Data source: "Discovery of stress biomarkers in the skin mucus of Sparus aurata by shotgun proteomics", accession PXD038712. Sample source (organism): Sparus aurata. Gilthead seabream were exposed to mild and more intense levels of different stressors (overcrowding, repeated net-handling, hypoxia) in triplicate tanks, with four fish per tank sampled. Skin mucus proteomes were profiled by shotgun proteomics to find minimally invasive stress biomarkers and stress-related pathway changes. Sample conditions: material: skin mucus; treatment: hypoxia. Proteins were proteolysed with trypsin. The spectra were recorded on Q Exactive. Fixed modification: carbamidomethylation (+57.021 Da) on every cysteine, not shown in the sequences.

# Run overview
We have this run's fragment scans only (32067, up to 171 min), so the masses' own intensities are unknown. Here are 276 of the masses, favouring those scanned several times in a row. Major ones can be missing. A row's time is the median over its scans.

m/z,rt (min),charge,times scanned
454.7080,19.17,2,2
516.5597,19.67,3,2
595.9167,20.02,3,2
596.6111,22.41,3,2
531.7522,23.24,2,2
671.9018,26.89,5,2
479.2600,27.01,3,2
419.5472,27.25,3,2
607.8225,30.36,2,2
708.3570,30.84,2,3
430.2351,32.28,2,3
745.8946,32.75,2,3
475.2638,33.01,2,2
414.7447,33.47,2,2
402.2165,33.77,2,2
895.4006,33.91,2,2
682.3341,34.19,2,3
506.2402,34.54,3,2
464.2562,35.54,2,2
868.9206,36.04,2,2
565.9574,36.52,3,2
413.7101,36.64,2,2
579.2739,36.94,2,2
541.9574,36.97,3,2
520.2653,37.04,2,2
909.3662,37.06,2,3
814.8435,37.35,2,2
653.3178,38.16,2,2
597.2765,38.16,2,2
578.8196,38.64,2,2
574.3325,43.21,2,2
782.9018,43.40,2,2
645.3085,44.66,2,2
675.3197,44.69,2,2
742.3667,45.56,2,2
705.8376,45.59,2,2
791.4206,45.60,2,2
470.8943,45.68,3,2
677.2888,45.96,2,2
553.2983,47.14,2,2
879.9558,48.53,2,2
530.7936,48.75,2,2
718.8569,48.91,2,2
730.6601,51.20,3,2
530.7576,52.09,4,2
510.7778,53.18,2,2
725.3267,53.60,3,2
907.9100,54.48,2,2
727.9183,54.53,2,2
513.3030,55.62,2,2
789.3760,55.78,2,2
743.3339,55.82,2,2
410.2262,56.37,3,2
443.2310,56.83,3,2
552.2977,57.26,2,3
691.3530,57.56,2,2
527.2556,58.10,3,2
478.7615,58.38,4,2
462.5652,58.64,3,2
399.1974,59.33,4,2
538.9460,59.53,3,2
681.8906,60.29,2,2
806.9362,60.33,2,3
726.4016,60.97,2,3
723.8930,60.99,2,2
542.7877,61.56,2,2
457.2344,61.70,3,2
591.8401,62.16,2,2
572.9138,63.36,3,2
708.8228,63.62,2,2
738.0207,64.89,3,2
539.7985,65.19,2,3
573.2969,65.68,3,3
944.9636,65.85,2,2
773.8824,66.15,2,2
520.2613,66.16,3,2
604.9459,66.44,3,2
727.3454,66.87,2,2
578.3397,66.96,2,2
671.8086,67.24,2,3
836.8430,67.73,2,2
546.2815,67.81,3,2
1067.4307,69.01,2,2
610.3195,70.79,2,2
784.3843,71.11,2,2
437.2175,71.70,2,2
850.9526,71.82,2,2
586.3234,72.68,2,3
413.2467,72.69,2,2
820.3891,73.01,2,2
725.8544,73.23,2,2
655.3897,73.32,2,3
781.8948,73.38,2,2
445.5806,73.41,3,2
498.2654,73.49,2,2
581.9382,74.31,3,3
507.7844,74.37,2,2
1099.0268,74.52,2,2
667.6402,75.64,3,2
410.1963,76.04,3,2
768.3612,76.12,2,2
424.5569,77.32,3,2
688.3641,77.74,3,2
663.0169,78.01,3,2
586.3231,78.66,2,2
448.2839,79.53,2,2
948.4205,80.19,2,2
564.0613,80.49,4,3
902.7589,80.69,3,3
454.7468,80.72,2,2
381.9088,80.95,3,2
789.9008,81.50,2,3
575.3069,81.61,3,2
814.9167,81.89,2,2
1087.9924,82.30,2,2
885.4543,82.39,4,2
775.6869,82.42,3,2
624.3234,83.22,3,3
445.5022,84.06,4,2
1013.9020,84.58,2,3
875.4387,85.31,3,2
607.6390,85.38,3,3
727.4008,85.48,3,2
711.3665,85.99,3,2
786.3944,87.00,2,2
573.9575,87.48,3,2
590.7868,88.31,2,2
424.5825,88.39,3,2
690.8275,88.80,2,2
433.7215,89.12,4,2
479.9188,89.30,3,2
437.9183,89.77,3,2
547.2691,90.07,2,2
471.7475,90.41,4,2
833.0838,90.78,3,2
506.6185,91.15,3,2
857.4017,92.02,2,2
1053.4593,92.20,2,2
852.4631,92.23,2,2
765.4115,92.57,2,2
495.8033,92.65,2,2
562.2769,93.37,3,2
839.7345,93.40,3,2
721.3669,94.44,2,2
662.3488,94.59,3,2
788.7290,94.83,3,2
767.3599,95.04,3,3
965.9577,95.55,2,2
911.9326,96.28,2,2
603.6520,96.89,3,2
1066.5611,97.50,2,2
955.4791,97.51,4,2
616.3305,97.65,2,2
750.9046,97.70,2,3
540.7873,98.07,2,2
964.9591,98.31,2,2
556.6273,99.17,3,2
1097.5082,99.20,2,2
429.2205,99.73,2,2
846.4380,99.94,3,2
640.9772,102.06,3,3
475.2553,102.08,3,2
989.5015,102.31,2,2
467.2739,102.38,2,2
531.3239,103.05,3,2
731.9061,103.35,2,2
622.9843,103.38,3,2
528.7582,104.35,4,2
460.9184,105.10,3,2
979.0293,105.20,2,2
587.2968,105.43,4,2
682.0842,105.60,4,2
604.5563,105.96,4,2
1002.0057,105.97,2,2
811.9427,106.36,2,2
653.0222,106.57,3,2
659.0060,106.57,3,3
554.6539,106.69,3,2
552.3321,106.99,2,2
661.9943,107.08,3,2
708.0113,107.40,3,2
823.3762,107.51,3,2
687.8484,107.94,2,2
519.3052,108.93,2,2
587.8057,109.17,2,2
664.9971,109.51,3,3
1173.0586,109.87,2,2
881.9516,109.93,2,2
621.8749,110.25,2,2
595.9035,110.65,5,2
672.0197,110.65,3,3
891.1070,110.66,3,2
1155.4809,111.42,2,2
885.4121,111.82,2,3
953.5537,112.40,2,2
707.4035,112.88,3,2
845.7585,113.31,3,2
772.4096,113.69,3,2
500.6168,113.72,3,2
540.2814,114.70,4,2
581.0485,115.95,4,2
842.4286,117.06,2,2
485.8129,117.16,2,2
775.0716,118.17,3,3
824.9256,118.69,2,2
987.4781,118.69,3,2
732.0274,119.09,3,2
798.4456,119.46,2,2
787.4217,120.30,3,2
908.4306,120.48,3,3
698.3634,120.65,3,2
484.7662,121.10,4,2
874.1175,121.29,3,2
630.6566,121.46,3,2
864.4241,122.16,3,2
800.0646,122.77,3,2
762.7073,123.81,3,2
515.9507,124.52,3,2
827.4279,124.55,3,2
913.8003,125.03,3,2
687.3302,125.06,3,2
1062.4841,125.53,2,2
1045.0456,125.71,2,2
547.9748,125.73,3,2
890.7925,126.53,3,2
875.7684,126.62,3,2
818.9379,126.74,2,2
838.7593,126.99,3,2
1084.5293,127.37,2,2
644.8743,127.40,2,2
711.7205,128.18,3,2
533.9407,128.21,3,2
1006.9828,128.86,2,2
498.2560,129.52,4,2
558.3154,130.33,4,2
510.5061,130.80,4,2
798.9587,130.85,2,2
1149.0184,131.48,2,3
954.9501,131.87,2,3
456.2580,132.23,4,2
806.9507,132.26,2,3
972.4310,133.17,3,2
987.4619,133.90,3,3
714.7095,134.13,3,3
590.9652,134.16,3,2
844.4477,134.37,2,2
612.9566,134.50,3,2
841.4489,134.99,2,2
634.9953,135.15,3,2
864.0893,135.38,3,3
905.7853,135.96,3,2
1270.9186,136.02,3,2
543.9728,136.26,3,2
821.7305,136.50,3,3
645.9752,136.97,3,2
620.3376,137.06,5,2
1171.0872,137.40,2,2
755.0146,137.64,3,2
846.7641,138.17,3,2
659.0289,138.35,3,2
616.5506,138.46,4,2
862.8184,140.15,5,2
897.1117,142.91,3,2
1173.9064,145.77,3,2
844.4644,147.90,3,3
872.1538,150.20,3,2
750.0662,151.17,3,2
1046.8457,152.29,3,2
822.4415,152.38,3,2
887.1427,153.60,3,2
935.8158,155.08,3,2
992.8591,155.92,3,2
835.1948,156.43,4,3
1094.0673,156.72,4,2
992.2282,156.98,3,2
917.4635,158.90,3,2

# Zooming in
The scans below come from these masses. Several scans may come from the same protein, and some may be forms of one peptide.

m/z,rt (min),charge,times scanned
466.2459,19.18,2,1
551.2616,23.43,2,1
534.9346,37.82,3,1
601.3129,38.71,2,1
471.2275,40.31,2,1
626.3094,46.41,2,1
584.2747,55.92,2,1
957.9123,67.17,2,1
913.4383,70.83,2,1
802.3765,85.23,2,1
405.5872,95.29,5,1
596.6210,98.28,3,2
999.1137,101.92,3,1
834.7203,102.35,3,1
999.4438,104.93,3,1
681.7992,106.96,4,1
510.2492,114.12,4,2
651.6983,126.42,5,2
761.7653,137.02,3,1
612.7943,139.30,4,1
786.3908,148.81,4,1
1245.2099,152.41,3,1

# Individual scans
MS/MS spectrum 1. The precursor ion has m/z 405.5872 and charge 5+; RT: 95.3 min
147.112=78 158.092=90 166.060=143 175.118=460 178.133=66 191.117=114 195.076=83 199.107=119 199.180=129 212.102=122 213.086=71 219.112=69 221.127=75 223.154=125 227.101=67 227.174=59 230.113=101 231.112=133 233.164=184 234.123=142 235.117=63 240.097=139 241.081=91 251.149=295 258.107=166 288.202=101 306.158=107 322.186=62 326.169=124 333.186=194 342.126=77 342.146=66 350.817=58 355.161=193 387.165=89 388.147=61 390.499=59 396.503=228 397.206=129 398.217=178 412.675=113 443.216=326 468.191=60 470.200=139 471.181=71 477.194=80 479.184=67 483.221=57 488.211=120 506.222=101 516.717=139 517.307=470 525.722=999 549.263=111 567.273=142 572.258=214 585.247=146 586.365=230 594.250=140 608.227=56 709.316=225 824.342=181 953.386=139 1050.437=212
Top candidate: QEFTAFLHPEDHEHMR
Conf.: 0.99
Not ruled out: none in contention
Protein: Calumenin a (CALU, A0A671UDV4)
Annotated peaks:
  175.118 y1+
  306.158 y2+
  443.216 y3+
  572.258 y4+
  709.316 y5+
  355.161 y5++
  824.342 y6+
  412.675 y6++
  953.386 y7+
  477.194 y7++
  1050.437 y8+
  525.722 y8++
  350.817 y8+++
  594.250 y9++
  396.503 y9+++
  483.221 y11+++
  258.107 b2+
  506.222 b4+
  158.092 y1-NH3+
  468.191 y7-H2O++
  516.717 y8-H2O++
  585.247 y9-H2O++
  240.097 b2-H2O+
  241.081 b2-NH3+
  387.165 b3-H2O+
  388.147 b3-NH3+
  488.211 b4-H2O+
  230.113 a2+
  191.117 internal-AF-CO
  199.107 internal-PE-CO
  219.112 internal-AF
  223.154 internal-LH-CO
  227.101 internal-PE
  235.117 internal-HP
  251.149 internal-LH
  342.126 internal-PED
  398.217 internal-FLH
  479.184 internal-HPED
  608.227 internal-PEDHE

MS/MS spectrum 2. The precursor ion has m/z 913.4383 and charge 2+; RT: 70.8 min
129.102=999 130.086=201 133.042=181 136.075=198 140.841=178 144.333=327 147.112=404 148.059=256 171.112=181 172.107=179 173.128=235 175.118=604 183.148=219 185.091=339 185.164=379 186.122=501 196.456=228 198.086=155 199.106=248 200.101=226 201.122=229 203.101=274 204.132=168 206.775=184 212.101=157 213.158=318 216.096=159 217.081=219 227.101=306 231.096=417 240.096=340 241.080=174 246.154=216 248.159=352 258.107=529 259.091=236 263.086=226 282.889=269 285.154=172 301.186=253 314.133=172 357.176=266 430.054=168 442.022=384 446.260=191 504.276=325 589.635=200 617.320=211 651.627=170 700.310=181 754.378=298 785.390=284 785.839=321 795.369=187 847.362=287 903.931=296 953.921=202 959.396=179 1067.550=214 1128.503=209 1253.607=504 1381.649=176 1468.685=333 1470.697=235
Top candidate: none found

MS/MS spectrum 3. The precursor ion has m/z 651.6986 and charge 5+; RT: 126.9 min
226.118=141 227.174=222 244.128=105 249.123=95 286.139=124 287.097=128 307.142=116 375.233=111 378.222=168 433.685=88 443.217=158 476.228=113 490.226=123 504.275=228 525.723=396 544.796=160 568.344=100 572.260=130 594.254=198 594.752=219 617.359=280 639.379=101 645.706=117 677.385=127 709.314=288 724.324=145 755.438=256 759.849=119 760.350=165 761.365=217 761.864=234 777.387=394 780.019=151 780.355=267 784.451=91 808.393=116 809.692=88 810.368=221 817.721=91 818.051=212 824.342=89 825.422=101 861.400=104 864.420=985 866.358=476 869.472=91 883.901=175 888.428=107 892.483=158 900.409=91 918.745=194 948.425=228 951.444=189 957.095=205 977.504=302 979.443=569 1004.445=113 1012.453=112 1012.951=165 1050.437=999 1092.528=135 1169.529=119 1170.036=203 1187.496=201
Compared with scan 1, this peptide measures about 1230.56 Da heavier. Shared peaks include scan 1's y3+, y4+, y5+, y6+, y8+, y8++ and y9++.
Top candidate: VADTNGDMIADKQEFTAFLHPEDHEHMR
Conf.: 0.99
Not ruled out: none in contention
Protein: Calumenin a (CALU, A0A671UDV4)
Annotated peaks:
  443.217 y3+
  572.260 y4+
  709.314 y5+
  824.342 y6+
  1050.437 y8+
  525.723 y8++
  1187.496 y9+
  594.254 y9++
  724.324 y11++
  759.849 y12++
  810.368 y13++
  883.901 y14++
  948.425 y15++
  1012.453 y16++
  1169.529 y19++
  780.019 y19+++
  817.721 y20+++
  861.400 y21+++
  918.745 y23+++
  286.139 b3+
  287.097 internal-NGD
  594.752 y9++ iso1
  760.350 y12++ iso1
  780.355 y19+++ iso1
  818.051 y20+++ iso1
  1012.951 y16++ iso1
  1170.036 y19++ iso1

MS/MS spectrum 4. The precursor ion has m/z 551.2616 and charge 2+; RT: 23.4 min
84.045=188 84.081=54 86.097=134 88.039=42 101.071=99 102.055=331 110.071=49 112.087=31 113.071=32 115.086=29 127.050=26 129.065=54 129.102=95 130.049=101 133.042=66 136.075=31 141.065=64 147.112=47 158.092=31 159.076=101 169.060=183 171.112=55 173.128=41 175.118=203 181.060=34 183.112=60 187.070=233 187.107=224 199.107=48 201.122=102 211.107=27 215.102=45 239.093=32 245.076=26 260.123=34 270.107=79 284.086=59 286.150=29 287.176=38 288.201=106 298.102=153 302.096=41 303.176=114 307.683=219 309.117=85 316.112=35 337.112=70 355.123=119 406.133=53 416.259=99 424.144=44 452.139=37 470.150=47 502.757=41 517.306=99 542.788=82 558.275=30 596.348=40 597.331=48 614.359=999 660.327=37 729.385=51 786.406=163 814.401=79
Top candidate: EGEGDPTLQR
Conf.: 0.99
Not ruled out: none in contention
Protein: Microtubule-associated protein RP/EB family member 1 (MAPRE1, A0A671Z0T7)
Annotated peaks:
  175.118 y1+
  303.176 y2+
  416.259 y3+
  517.306 y4+
  614.359 y5+
  307.683 y5++
  729.385 y6+
  786.406 y7+
  187.070 b2+
  316.112 b3+
  158.092 y1-NH3+
  286.150 y2-NH3+
  596.348 y5-H2O+
  597.331 y5-NH3+
  169.060 b2-H2O+
  298.102 b3-H2O+
  355.123 b4-H2O+
  470.150 b5-H2O+
  102.055 a1+
  159.076 a2+
  171.112 internal-PT-CO
  199.107 internal-PT
  270.107 internal-GDP
  284.086 internal-EGD-H2O
  302.096 internal-EGD
  84.045 immonium E-H2O
  86.097 immonium L/I
  88.039 immonium D
  101.071 immonium Q
  112.087 immonium R-NH3

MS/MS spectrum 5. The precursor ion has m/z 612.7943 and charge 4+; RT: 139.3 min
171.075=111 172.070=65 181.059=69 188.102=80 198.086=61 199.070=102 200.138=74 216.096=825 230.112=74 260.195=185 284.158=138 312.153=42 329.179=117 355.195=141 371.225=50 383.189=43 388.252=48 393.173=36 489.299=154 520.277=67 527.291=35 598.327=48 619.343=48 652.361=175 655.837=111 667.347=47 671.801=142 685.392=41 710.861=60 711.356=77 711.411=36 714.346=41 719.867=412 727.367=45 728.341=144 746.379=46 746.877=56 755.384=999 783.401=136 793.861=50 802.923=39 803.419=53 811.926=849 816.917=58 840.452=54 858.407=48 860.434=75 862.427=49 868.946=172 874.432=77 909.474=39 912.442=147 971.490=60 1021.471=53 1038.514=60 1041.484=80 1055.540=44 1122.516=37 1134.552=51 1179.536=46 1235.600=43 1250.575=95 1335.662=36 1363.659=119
Top candidate: KPGMGGGDEERVELMNEVEMLK
Conf.: 0.90
Not ruled out: none in contention
Protein: Microtubule-associated protein RP/EB family member 1 (MAPRE1, A0A671Z0T7)
Annotated peaks:
  260.195 y2+
  520.277 y4+
  619.343 y5+
  862.427 y7+
  1235.600 y10+
  671.801 b13++
  728.341 b14++
  793.861 b15++
Further peaks fit a co-eluting peptide: TNLAQRIEEMYTQIK (3+), giving b2+ 216.096, b3+ 329.179, y3+ 388.252, y4+ 489.299, y5+ 652.361, y6+ 783.401, y7+ 912.442, y8+ 1041.484, b9+ 1055.540

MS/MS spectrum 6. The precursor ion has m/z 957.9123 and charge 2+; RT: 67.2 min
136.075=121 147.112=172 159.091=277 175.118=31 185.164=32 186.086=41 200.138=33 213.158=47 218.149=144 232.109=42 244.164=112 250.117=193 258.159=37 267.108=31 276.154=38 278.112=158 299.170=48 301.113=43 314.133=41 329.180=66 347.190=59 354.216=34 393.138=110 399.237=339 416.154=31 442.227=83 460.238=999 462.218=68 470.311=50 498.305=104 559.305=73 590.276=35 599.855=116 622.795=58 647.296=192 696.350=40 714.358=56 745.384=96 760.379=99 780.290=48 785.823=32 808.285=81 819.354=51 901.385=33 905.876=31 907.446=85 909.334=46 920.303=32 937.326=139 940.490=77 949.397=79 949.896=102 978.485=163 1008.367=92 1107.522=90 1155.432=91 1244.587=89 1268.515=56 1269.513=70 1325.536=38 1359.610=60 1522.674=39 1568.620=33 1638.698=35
Top candidate: NYDYDHEAFLGQDEAK
Conf.: 0.99
Not ruled out: none in contention
Protein: Calumenin a (CALU, A0A671UDV4)
Annotated peaks:
  147.112 y1+
  218.149 y2+
  347.190 y3+
  462.218 y4+
  590.276 y5+
  647.296 y6+
  760.379 y7+
  907.446 y8+
  978.485 y9+
  1107.522 y10+
  1244.587 y11+
  622.795 y11++
  1359.610 y12+
  1522.674 y13+
  819.354 y14++
  278.112 b2+
  393.138 b3+
  808.285 b6+
  937.326 b7+
  1008.367 b8+
  1155.432 b9+
  1268.515 b10+
  1325.536 b11+
  1568.620 b13+
  200.138 y2-H2O+
  329.180 y3-H2O+
  920.303 b7-NH3+
  250.117 a2+
  780.290 a6+
  909.334 a7+
  949.397 p-NH3++
  186.086 internal-GQ
  267.108 internal-HE
  299.170 internal-LGQ
  301.113 internal-GQD
  416.154 internal-YDH
  136.075 immonium Y
  949.896 p-NH3++ iso1
  1269.513 b10+ iso1

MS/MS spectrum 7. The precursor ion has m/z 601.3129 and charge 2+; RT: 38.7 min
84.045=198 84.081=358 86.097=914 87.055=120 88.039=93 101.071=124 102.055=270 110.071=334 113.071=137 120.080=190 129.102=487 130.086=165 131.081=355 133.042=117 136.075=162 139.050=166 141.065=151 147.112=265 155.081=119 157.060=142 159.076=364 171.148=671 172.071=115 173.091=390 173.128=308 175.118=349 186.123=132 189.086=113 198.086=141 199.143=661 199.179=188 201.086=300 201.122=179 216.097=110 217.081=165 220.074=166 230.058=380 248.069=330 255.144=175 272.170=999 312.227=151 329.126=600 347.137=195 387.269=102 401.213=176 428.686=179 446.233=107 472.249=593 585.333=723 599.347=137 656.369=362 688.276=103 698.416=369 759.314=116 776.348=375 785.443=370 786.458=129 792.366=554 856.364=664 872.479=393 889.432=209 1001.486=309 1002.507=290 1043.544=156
Top candidate: GTGNSSLLAEPR
Conf.: 0.99
Not ruled out: none in contention
Protein: Conserved oligomeric Golgi complex subunit 7 (COG7, A0A671WGS4)
Annotated peaks:
  175.118 y1+
  272.170 y2+
  401.213 y3+
  472.249 y4+
  585.333 y5+
  698.416 y6+
  785.443 y7+
  872.479 y8+
  1043.544 y10+
  159.076 b2+
  216.097 b3+
  255.144 y2-NH3+
  141.065 b2-H2O+
  198.086 b3-H2O+
  131.081 a2+
  84.045 immonium E-H2O
  86.097 immonium L/I
  87.055 immonium N
  102.055 immonium E

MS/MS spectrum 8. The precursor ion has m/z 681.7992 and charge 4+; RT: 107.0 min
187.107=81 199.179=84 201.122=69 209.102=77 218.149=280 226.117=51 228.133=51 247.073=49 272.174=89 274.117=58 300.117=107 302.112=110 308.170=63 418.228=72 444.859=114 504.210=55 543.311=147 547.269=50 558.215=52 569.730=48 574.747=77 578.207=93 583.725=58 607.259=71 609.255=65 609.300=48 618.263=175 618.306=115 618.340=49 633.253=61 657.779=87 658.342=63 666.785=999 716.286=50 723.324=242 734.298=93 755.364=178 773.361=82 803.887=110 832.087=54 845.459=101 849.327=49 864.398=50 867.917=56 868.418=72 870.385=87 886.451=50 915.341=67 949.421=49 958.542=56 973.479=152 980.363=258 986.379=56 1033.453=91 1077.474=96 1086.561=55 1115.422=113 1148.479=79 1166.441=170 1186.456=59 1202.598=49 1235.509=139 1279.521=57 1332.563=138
Top candidate: MDKEETMDWILPSDYDHAEAEAK
Conf.: 0.99
Not ruled out: none in contention
Protein: Calumenin a (CALU, A0A671UDV4)
Annotated peaks:
  218.149 y2+
  418.228 y4+
  547.269 y5+
  618.306 y6+
  755.364 y7+
  870.385 y8+
  1033.453 y9+
  1148.479 y10+
  574.747 y10++
  1235.509 y11+
  618.263 y11++
  1332.563 y12+
  666.785 y12++
  444.859 y12+++
  723.324 y13++
  247.073 b2+
  504.210 b4+
  633.253 b5+
  734.298 b6+
  980.363 b8+
  1166.441 b9+
  583.725 b9++
  1279.521 b10+
  201.122 y2-NH3+
  609.255 y11-H2O++
  657.779 y12-H2O++
  864.398 y15-NH3++
  716.286 b6-H2O+
  209.102 internal-HA
  274.117 internal-DW-CO
  300.117 internal-PSD
  302.112 internal-DW
  578.207 internal-PSDYD

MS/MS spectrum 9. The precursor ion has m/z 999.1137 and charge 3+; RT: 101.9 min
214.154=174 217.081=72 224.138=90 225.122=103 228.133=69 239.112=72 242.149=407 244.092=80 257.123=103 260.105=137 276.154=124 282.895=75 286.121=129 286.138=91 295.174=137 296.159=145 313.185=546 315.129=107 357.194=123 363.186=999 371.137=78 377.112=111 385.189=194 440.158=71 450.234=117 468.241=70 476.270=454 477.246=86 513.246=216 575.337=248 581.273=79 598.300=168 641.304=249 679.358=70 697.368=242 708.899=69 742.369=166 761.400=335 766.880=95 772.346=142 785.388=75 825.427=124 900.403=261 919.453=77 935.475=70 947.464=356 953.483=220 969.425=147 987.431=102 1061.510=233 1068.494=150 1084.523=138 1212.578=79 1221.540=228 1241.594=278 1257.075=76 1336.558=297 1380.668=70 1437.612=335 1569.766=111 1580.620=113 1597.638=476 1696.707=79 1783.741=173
Top candidate: QLAPGMVQQMQSVCTDCNGEGEVISEK
Conf.: 0.99
Not ruled out: none in contention
Protein: DnaJ homolog subfamily A member 2 (DNAJA2, A0A671TQJ4)
Annotated peaks:
  276.154 y2+
  363.186 y3+
  476.270 y4+
  575.337 y5+
  761.400 y7+
  947.464 y9+
  1061.510 y10+
  1221.540 y11+
  1336.558 y12+
  1437.612 y13+
  1597.638 y14+
  1696.707 y15+
  1783.741 y16+
  242.149 b2+
  313.185 b3+
  598.300 b6+
  697.368 b7+
  825.427 b8+
  953.483 b9+
  1084.523 b10+
  1212.578 b11+
  1580.620 y14-NH3+
  224.138 b2-H2O+
  225.122 b2-NH3+
  295.174 b3-H2O+
  296.159 b3-NH3+
  450.234 b5-NH3+
  581.273 b6-NH3+
  679.358 b7-H2O+
  935.475 b9-H2O+
  1380.668 b13-H2O+
  214.154 a2+
  217.081 internal-TD
  228.133 internal-VQ
  244.092 internal-GEG
  257.123 internal-QQ
  260.105 internal-QM
  286.121 internal-PGM
  286.138 internal-GEV
  377.112 internal-CTD
  385.189 internal-PGMV
  513.246 internal-PGMVQ
  641.304 internal-PGMVQQ

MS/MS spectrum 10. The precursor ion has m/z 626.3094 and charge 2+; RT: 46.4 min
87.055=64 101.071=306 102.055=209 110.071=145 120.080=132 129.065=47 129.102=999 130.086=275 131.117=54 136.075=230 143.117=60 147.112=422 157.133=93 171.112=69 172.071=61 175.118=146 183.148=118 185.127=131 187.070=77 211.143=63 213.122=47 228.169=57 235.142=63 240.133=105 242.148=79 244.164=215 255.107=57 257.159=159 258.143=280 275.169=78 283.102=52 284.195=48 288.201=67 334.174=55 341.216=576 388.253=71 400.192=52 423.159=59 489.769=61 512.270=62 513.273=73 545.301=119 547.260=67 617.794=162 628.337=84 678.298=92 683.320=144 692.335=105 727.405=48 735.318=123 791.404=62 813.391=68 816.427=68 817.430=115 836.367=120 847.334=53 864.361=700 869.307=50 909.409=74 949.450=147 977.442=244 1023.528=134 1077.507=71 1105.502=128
Top candidate: RNEFMGELQK
Conf.: 0.99
Not ruled out: none in contention
Protein: NFKB repressing factor (NKRF, A0A671X553)
Annotated peaks:
  147.112 y1+
  275.169 y2+
  388.253 y3+
  400.192 b3+
  547.260 b4+
  678.298 b5+
  735.318 b6+
  864.361 b7+
  977.442 b8+
  1105.502 b9+
  129.102 y1-H2O+
  130.086 y1-NH3+
  257.159 y2-H2O+
  258.143 y2-NH3+
  847.334 b7-NH3+
  836.367 a7+
  949.450 a8+
  1077.507 a9+
  617.794 p-NH3++
  87.055 immonium N
  101.071 immonium Q
  102.055 immonium E
  120.080 immonium F

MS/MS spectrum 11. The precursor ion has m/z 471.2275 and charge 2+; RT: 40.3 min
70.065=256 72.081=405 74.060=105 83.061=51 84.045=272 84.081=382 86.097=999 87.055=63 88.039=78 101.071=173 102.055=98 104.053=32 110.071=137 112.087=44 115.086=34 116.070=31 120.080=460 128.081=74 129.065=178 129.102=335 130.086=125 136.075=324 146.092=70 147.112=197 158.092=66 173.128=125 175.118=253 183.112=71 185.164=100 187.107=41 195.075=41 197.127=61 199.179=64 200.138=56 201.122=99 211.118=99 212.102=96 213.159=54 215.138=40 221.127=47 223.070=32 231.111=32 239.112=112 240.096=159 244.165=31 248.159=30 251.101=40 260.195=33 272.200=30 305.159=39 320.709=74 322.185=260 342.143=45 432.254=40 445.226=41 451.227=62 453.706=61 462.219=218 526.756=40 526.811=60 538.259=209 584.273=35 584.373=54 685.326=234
Top candidate: QQFSEFR
Conf.: 0.99
Not ruled out: none in contention
Protein: Calumenin a (CALU, A0A671UDV4)
Annotated peaks:
  175.118 y1+
  322.185 y2+
  451.227 y3+
  538.259 y4+
  685.326 y5+
  158.092 y1-NH3+
  305.159 y2-NH3+
  239.112 b2-H2O+
  240.096 b2-NH3+
  101.071 a1+
  462.219 p-H2O++
  84.045 immonium E-H2O
  102.055 immonium E
  112.087 immonium R-NH3
  120.080 immonium F

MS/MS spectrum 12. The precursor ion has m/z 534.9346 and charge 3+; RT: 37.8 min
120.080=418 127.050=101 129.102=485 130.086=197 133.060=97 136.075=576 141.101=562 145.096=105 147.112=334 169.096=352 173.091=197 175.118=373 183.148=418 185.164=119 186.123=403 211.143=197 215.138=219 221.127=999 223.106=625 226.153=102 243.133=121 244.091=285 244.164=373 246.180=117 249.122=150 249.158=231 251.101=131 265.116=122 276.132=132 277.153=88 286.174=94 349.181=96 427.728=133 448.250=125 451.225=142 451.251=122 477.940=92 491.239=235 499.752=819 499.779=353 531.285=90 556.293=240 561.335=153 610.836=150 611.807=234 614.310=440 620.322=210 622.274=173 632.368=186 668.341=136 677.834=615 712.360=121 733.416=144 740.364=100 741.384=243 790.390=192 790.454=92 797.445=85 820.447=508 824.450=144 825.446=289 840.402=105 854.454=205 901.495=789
Top candidate: TFDQLPPEESQRR
Conf.: 0.99
Not ruled out: none in contention
Protein: Calumenin a (CALU, A0A671UDV4)
Annotated peaks:
  175.118 y1+
  451.225 y7++
  499.752 y8++
  556.293 y9++
  620.322 y10++
  677.834 y11++
  249.122 b2+
  491.239 y8-NH3++
  611.807 y10-NH3++
  221.127 a2+
  120.080 immonium F

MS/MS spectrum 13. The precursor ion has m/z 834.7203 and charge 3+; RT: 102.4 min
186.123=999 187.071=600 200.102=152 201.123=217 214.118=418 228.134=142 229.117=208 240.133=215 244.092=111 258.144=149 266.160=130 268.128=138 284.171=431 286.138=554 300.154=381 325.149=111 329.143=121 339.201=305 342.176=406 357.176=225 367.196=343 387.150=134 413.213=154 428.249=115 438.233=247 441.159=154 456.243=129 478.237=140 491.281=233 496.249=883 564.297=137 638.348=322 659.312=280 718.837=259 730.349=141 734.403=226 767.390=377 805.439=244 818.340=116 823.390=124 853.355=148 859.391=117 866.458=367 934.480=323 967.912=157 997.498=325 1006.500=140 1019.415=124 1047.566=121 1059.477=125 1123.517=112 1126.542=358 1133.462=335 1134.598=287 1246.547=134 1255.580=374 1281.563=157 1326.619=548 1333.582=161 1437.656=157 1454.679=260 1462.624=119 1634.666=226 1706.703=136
Top candidate: EGVVAIDLAGDESLNCEAYPDHK
Conf.: 0.99
Not ruled out: none in contention
Protein: Adenosine deaminase (ADA, A0A671UZQ4)
Annotated peaks:
  284.171 y2+
  200.102 y3++
  496.249 y4+
  659.312 y5+
  730.349 y6+
  859.391 y7+
  1019.415 y8+
  1133.462 y9+
  1246.547 y10+
  1333.582 y11+
  1462.624 y12+
  1634.666 y14+
  853.355 y15++
  1059.477 y19++
  187.071 b2+
  286.138 b3+
  456.243 b5+
  266.160 y2-H2O+
  478.237 y4-H2O+
  268.128 b3-H2O+
  367.196 b4-H2O+
  438.233 b5-H2O+
  258.144 a3+
  428.249 a5+
  244.092 internal-AGD
  300.154 internal-AID
  357.176 internal-DLAG

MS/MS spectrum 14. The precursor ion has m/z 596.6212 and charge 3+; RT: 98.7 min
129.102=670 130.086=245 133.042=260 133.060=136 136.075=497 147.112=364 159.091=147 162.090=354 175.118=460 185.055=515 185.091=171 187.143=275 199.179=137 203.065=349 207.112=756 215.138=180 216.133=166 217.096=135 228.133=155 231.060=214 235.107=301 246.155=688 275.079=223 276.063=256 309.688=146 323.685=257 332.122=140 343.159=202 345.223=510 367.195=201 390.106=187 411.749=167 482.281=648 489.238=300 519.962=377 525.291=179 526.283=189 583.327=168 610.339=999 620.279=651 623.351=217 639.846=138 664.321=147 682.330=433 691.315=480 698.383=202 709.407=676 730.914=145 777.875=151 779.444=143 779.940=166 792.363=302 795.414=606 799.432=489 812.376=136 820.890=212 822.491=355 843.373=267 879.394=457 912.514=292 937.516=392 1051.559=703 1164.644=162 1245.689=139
Top candidate: FSDCNLNDLVQHGLR
Conf.: 0.99
Not ruled out: none in contention
Protein: Proteasome subunit alpha type (PSMA1, A0A671YN64)
Annotated peaks:
  175.118 y1+
  345.223 y3+
  482.281 y4+
  610.339 y5+
  709.407 y6+
  822.491 y7+
  411.749 y7++
  937.516 y8+
  1051.559 y9+
  526.283 y9++
  1164.644 y10+
  639.846 y11++
  820.890 y14++
  235.107 b2+
  812.376 y14-NH3++
  217.096 b2-H2O+
  332.122 b3-H2O+
  207.112 a2+
  343.159 internal-LND
  390.106 internal-DCN
  133.042 immonium C(cam)
Further peaks fit a co-eluting peptide: DDPSKPVHLTAFLGYK (3+), giving y1+ 147.112, b2+ 231.060, y3+ 367.195, y6+ 698.383, y7+ 799.432, y8+ 912.514, y11+ 1245.689

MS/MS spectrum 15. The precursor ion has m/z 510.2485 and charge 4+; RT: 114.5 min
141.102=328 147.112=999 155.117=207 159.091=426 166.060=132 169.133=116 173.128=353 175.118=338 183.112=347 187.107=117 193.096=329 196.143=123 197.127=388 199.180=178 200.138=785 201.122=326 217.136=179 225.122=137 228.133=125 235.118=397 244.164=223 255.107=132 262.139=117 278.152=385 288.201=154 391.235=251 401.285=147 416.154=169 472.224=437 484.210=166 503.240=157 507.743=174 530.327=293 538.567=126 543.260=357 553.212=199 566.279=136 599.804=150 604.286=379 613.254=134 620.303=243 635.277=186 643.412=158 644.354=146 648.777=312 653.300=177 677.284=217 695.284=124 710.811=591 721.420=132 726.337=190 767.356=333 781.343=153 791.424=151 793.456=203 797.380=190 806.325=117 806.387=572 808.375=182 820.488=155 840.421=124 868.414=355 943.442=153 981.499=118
Top candidate: not identified

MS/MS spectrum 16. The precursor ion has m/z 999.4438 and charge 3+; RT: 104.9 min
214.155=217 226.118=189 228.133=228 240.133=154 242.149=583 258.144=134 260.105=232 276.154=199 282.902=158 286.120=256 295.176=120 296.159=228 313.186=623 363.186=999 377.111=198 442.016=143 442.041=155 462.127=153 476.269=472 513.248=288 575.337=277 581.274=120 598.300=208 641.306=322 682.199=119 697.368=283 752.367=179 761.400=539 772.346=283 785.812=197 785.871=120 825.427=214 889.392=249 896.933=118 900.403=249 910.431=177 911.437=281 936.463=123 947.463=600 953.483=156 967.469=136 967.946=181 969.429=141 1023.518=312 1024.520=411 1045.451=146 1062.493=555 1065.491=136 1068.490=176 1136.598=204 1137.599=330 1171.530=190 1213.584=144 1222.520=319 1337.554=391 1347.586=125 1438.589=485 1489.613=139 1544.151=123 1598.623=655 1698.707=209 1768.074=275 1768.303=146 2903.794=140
Compared with scan 9, this peptide measures about 0.99 Da heavier. The peaks in common include that scan's b8+, b9+, y2+, y3+, y4+, y5+, y7+ and y9+. Shifted by that mass: scan 9's y10+ to 1062.493, y11+ to 1222.520, y12+ to 1337.554, y13+ to 1438.589, y14+ to 1598.623.
Top candidate: QLAPGMVQQMQSVCTDCN[Deamidated]GEGEVISEK
Conf.: 0.99
Not ruled out: none in contention
Protein: DnaJ homolog subfamily A member 2 (DNAJA2, A0A671TQJ4)
Annotated peaks:
  276.154 y2+
  363.186 y3+
  476.269 y4+
  575.337 y5+
  761.400 y7+
  947.463 y9+
  1062.493 y10+
  1222.520 y11+
  1337.554 y12+
  1438.589 y13+
  1598.623 y14+
  242.149 b2+
  313.186 b3+
  598.300 b6+
  697.368 b7+
  825.427 b8+
  953.483 b9+
  258.144 y2-H2O+
  295.176 b3-H2O+
  296.159 b3-NH3+
  581.274 b6-NH3+
  936.463 b9-NH3+
  214.155 a2+
  226.118 internal-APG
  228.133 internal-VQ
  260.105 internal-QM
  286.120 internal-PGM
  377.111 internal-CTD
  462.127 internal-CN[Deamidated]GE
  513.248 internal-PGMVQ
  641.306 internal-PGMVQQ

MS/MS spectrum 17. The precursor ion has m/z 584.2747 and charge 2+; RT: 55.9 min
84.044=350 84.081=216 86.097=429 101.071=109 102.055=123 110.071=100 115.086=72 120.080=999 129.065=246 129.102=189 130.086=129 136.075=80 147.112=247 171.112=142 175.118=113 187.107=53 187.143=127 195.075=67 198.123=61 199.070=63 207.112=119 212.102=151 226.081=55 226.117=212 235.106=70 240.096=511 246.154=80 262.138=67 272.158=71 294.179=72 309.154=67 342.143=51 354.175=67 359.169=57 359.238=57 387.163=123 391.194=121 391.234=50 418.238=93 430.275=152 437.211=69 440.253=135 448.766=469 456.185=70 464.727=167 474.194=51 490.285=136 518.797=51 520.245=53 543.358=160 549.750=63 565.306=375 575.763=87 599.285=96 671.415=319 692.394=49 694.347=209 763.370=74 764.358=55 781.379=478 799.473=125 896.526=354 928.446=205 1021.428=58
Top candidate: [Gln->pyro-Glu]-QQFSEFRDK
Conf.: 0.99
Not ruled out: none in contention
Protein: Calumenin a (CALU, A0A671UDV4)
Annotated peaks:
  147.112 y1+
  262.138 y2+
  418.238 y3+
  565.306 y4+
  694.347 y5+
  781.379 y6+
  391.194 y6++
  928.446 y7+
  464.727 y7++
  240.096 b2+
  387.163 b3+
  474.194 b4+
  1021.428 b8+
  129.102 y1-H2O+
  130.086 y1-NH3+
  763.370 y6-H2O+
  764.358 y6-NH3+
  520.245 y8-NH3++
  456.185 b4-H2O+
  84.044 a1+
  212.102 a2+
  359.169 a3+
  575.763 p-NH3++
  207.112 internal-FS-CO
  235.106 internal-FS
  84.081 immonium K-NH3
  101.071 immonium Q
  102.055 immonium E
  120.080 immonium F

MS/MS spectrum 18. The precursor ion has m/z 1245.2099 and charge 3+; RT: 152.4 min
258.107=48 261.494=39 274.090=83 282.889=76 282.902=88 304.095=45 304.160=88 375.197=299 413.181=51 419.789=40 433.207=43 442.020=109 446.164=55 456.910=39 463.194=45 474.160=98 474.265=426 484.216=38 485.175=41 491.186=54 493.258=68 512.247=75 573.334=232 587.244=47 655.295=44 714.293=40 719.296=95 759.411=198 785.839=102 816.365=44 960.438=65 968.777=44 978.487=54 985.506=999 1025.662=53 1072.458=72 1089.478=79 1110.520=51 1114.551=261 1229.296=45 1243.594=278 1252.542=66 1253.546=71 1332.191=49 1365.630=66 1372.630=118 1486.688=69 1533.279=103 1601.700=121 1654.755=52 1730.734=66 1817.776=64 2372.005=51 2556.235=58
Top candidate: NGDGFIDLQEYIGDMFTSEDNEEEPEWVVAER
Conf.: 0.99
Not ruled out: none in contention
Protein: Calumenin a (CALU, A0A671UDV4)
Annotated peaks:
  304.160 y2+
  375.197 y3+
  474.265 y4+
  573.334 y5+
  759.411 y6+
  985.506 y8+
  493.258 y8++
  1114.551 y9+
  1243.594 y10+
  1372.630 y11+
  1601.700 y13+
  1730.734 y14+
  1817.776 y15+
  491.186 b5+
  719.296 b7+
  960.438 b9+
  1089.478 b10+
  1252.542 b11+
  1365.630 b12+
  474.160 b5-NH3+
  587.244 b6-NH3+
  1072.458 b10-NH3+
  463.194 a5+
  258.107 internal-QE
  304.095 internal-GDM
  413.181 internal-PEW
  433.207 internal-DGFI
  512.247 internal-PEWV
  1253.546 b11+ iso1

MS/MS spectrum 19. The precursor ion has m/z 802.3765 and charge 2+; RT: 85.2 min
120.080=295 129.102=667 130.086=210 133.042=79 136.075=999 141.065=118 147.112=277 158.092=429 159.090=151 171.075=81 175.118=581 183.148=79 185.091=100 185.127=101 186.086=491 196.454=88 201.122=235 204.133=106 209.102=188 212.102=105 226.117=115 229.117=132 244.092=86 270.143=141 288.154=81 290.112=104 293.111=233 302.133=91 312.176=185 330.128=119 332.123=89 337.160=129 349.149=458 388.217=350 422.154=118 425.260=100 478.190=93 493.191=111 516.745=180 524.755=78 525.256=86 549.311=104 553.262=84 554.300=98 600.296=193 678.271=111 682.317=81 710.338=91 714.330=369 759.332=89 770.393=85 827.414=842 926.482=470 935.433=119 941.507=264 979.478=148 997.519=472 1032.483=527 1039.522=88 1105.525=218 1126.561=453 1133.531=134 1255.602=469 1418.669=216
Top candidate: NAYEEAVLCEIHR
Conf.: 0.99
Not ruled out: none in contention
Protein: Adenosine deaminase (ADA, A0A671UZQ4)
Annotated peaks:
  175.118 y1+
  312.176 y2+
  425.260 y3+
  554.300 y4+
  714.330 y5+
  827.414 y6+
  926.482 y7+
  997.519 y8+
  1126.561 y9+
  1255.602 y10+
  1418.669 y11+
  186.086 b2+
  349.149 b3+
  478.190 b4+
  678.271 b6+
  332.123 b3-NH3+
  759.332 b7-H2O+
  158.092 a2+
  293.111 internal-YE
  330.128 internal-EEA
  422.154 internal-YEE
  493.191 internal-AYEE
  133.042 immonium C(cam)
  136.075 immonium Y

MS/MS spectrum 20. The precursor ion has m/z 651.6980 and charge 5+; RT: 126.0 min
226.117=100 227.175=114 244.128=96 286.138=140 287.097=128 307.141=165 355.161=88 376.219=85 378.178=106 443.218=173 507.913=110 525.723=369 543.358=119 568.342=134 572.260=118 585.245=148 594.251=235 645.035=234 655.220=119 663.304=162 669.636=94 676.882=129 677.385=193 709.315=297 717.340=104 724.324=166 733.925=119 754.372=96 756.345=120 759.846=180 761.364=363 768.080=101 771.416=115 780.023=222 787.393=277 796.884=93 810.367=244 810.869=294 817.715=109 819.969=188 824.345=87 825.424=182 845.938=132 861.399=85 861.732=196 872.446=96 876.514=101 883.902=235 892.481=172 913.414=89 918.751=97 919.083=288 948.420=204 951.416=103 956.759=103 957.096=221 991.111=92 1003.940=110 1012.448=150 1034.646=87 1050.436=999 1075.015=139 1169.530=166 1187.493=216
The same precursor as scan 3. Recurring here: scan 3's y14++, y15++, y16++, y19++, y19+++, y20+++, y21+++ and y23+++.
Top candidate: VADTNGDMIADKQEFTAFLHPEDHEHMR
Conf.: 0.99
Not ruled out: none in contention
Protein: Calumenin a (CALU, A0A671UDV4)
Annotated peaks:
  443.218 y3+
  572.260 y4+
  709.315 y5+
  355.161 y5++
  824.345 y6+
  1050.436 y8+
  525.723 y8++
  1187.493 y9+
  594.251 y9++
  724.324 y11++
  759.846 y12++
  810.367 y13++
  883.902 y14++
  948.420 y15++
  1012.448 y16++
  756.345 y18+++
  1169.530 y19++
  780.023 y19+++
  817.715 y20+++
  861.399 y21+++
  918.751 y23+++
  956.759 y24+++
  286.138 b3+
  585.245 y9-H2O++
  1003.940 y16-NH3++
  244.128 internal-DK
  287.097 internal-NGD
  810.869 y13++ iso1
  861.732 y21+++ iso1
  919.083 y23+++ iso1
  957.096 y24+++ iso1

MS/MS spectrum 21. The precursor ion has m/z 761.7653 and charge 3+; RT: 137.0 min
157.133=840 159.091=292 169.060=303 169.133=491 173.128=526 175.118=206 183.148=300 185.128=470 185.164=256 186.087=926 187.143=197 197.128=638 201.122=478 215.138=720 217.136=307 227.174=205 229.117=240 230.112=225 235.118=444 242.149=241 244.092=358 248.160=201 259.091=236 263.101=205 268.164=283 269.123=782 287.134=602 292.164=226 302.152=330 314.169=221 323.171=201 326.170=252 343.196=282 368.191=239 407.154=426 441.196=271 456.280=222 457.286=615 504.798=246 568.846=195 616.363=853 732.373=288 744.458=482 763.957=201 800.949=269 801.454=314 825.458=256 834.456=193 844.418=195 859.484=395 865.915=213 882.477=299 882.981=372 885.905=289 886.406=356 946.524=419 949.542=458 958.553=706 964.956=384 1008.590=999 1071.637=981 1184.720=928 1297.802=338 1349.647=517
Top candidate: ANTVEELTQIIIVDKPGTLTK
Conf.: 0.99
Not ruled out: none in contention
Protein: Adenosine deaminase (ADA, A0A671UZQ4)
Annotated peaks:
  248.160 y2+
  616.363 y6+
  744.458 y7+
  859.484 y8+
  958.553 y9+
  1071.637 y10+
  1184.720 y11+
  1297.802 y12+
  763.957 y14++
  949.542 y17++
  186.087 b2+
  287.134 b3+
  834.456 b15++
  882.981 b16++
  169.060 b2-NH3+
  269.123 b3-H2O+
  368.191 b4-H2O+
  825.458 b15-H2O++
  343.196 internal-LTQ
  456.280 internal-LTQI

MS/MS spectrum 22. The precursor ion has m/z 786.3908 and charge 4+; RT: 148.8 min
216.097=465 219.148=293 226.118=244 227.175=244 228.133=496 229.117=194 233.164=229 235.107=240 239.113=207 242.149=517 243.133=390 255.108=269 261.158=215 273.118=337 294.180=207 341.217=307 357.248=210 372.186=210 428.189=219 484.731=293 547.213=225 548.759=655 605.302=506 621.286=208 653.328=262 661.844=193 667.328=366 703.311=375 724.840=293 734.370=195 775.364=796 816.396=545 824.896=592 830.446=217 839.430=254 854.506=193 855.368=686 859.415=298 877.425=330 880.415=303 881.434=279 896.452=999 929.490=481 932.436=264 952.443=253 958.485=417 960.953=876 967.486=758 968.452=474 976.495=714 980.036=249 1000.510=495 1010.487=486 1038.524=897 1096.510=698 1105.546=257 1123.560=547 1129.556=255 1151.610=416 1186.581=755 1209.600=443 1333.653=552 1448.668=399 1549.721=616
Top candidate: EILDKYDVFVGSQVTDFGEALLRHDEF
Conf.: 0.99
Not ruled out: none in contention
Protein: Calumenin a (CALU, A0A671UDV4)
Annotated peaks:
  547.213 y4+
  703.311 y5+
  235.107 y5+++
  816.396 y6+
  1000.510 y8+
  1129.556 y9+
  1186.581 y10+
  1333.653 y11+
  667.328 y11++
  1448.668 y12+
  724.840 y12++
  1549.721 y13+
  775.364 y13++
  824.896 y14++
  932.436 y16++
  960.953 y17++
  1010.487 y18++
  243.133 b2+
  877.425 b7+
  976.495 b8+
  1123.560 b9+
  880.415 y15-NH3++
  952.443 y17-NH3++
  859.415 b7-H2O+
  958.485 b8-H2O+
  1105.546 b9-H2O+
  216.097 internal-SQ
  227.175 internal-IL
  228.133 internal-QV
  229.117 internal-LD
  255.108 internal-GSQ-H2O
  273.118 internal-GSQ
  372.186 internal-VGSQ

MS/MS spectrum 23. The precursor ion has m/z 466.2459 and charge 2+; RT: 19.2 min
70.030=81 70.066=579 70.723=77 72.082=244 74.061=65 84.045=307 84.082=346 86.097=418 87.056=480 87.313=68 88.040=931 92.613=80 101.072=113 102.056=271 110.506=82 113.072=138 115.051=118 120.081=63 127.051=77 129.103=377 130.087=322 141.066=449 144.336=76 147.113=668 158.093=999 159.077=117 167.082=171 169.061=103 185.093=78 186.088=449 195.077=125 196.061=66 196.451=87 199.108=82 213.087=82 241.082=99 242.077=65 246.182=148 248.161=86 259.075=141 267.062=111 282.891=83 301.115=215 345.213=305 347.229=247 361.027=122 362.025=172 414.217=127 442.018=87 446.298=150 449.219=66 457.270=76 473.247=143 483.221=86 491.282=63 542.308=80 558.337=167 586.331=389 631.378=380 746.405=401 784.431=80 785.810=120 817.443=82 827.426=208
Top candidate: NADGQVTVK
Conf.: 0.99
Not ruled out: none in contention
Protein: Costars family protein ABRACL (ABRACL, A0A671VU70)
Annotated peaks:
  147.113 y1+
  246.182 y2+
  347.229 y3+
  446.298 y4+
  631.378 y6+
  746.405 y7+
  817.443 y8+
  186.088 b2+
  301.115 b3+
  129.103 y1-H2O+
  130.087 y1-NH3+
  169.061 b2-NH3+
  87.056 a1+
  158.093 a2+
  72.082 immonium V
  74.061 immonium T
  84.045 immonium Q-NH3
  84.082 immonium K-NH3
  88.040 immonium D
  101.072 immonium Q

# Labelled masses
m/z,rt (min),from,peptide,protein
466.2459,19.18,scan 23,NADGQVTVK,ABRACL
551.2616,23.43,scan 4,EGEGDPTLQR,MAPRE1
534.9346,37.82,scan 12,TFDQLPPEESQRR,CALU
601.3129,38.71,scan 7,GTGNSSLLAEPR,COG7
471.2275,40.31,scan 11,QQFSEFR,CALU
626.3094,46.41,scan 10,RNEFMGELQK,NKRF
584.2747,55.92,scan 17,[Gln->pyro-Glu]-QQFSEFRDK,CALU
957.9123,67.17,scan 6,NYDYDHEAFLGQDEAK,CALU
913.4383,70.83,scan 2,no label,-
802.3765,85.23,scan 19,NAYEEAVLCEIHR,ADA
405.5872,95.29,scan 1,QEFTAFLHPEDHEHMR,CALU
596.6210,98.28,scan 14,FSDCNLNDLVQHGLR,PSMA1
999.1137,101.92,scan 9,QLAPGMVQQMQSVCTDCNGEGEVISEK,DNAJA2
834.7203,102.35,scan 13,EGVVAIDLAGDESLNCEAYPDHK,ADA
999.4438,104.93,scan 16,QLAPGMVQQMQSVCTDCN[Deamidated]GEGEVISEK,DNAJA2
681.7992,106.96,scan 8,MDKEETMDWILPSDYDHAEAEAK,CALU
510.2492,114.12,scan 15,no label,-
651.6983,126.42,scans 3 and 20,VADTNGDMIADKQEFTAFLHPEDHEHMR,CALU
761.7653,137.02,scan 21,ANTVEELTQIIIVDKPGTLTK,ADA
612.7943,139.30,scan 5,KPGMGGGDEERVELMNEVEMLK,MAPRE1
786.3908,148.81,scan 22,EILDKYDVFVGSQVTDFGEALLRHDEF,CALU
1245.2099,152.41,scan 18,NGDGFIDLQEYIGDMFTSEDNEEEPEWVVAER,CALU

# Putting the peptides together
- Scans 1, 3, 6, 8, 11, 12, 17, 18, 20 and 22: 9 peptides of Calumenin a (CALU, A0A671UDV4). These scans cover residues 44-72, 162-189, 203-243, 249-271 and 289-315 of its 315 residues.
- Scans 4 and 5: 2 peptides of Microtubule-associated protein RP/EB family member 1 (MAPRE1, A0A671Z0T7). These scans cover residues 177-198 and 226-235 of its 258 residues.
- Scans 13, 19 and 21: 3 peptides of Adenosine deaminase (ADA, A0A671UZQ4). These scans cover residues 113-133 and 248-283 of its 432 residues.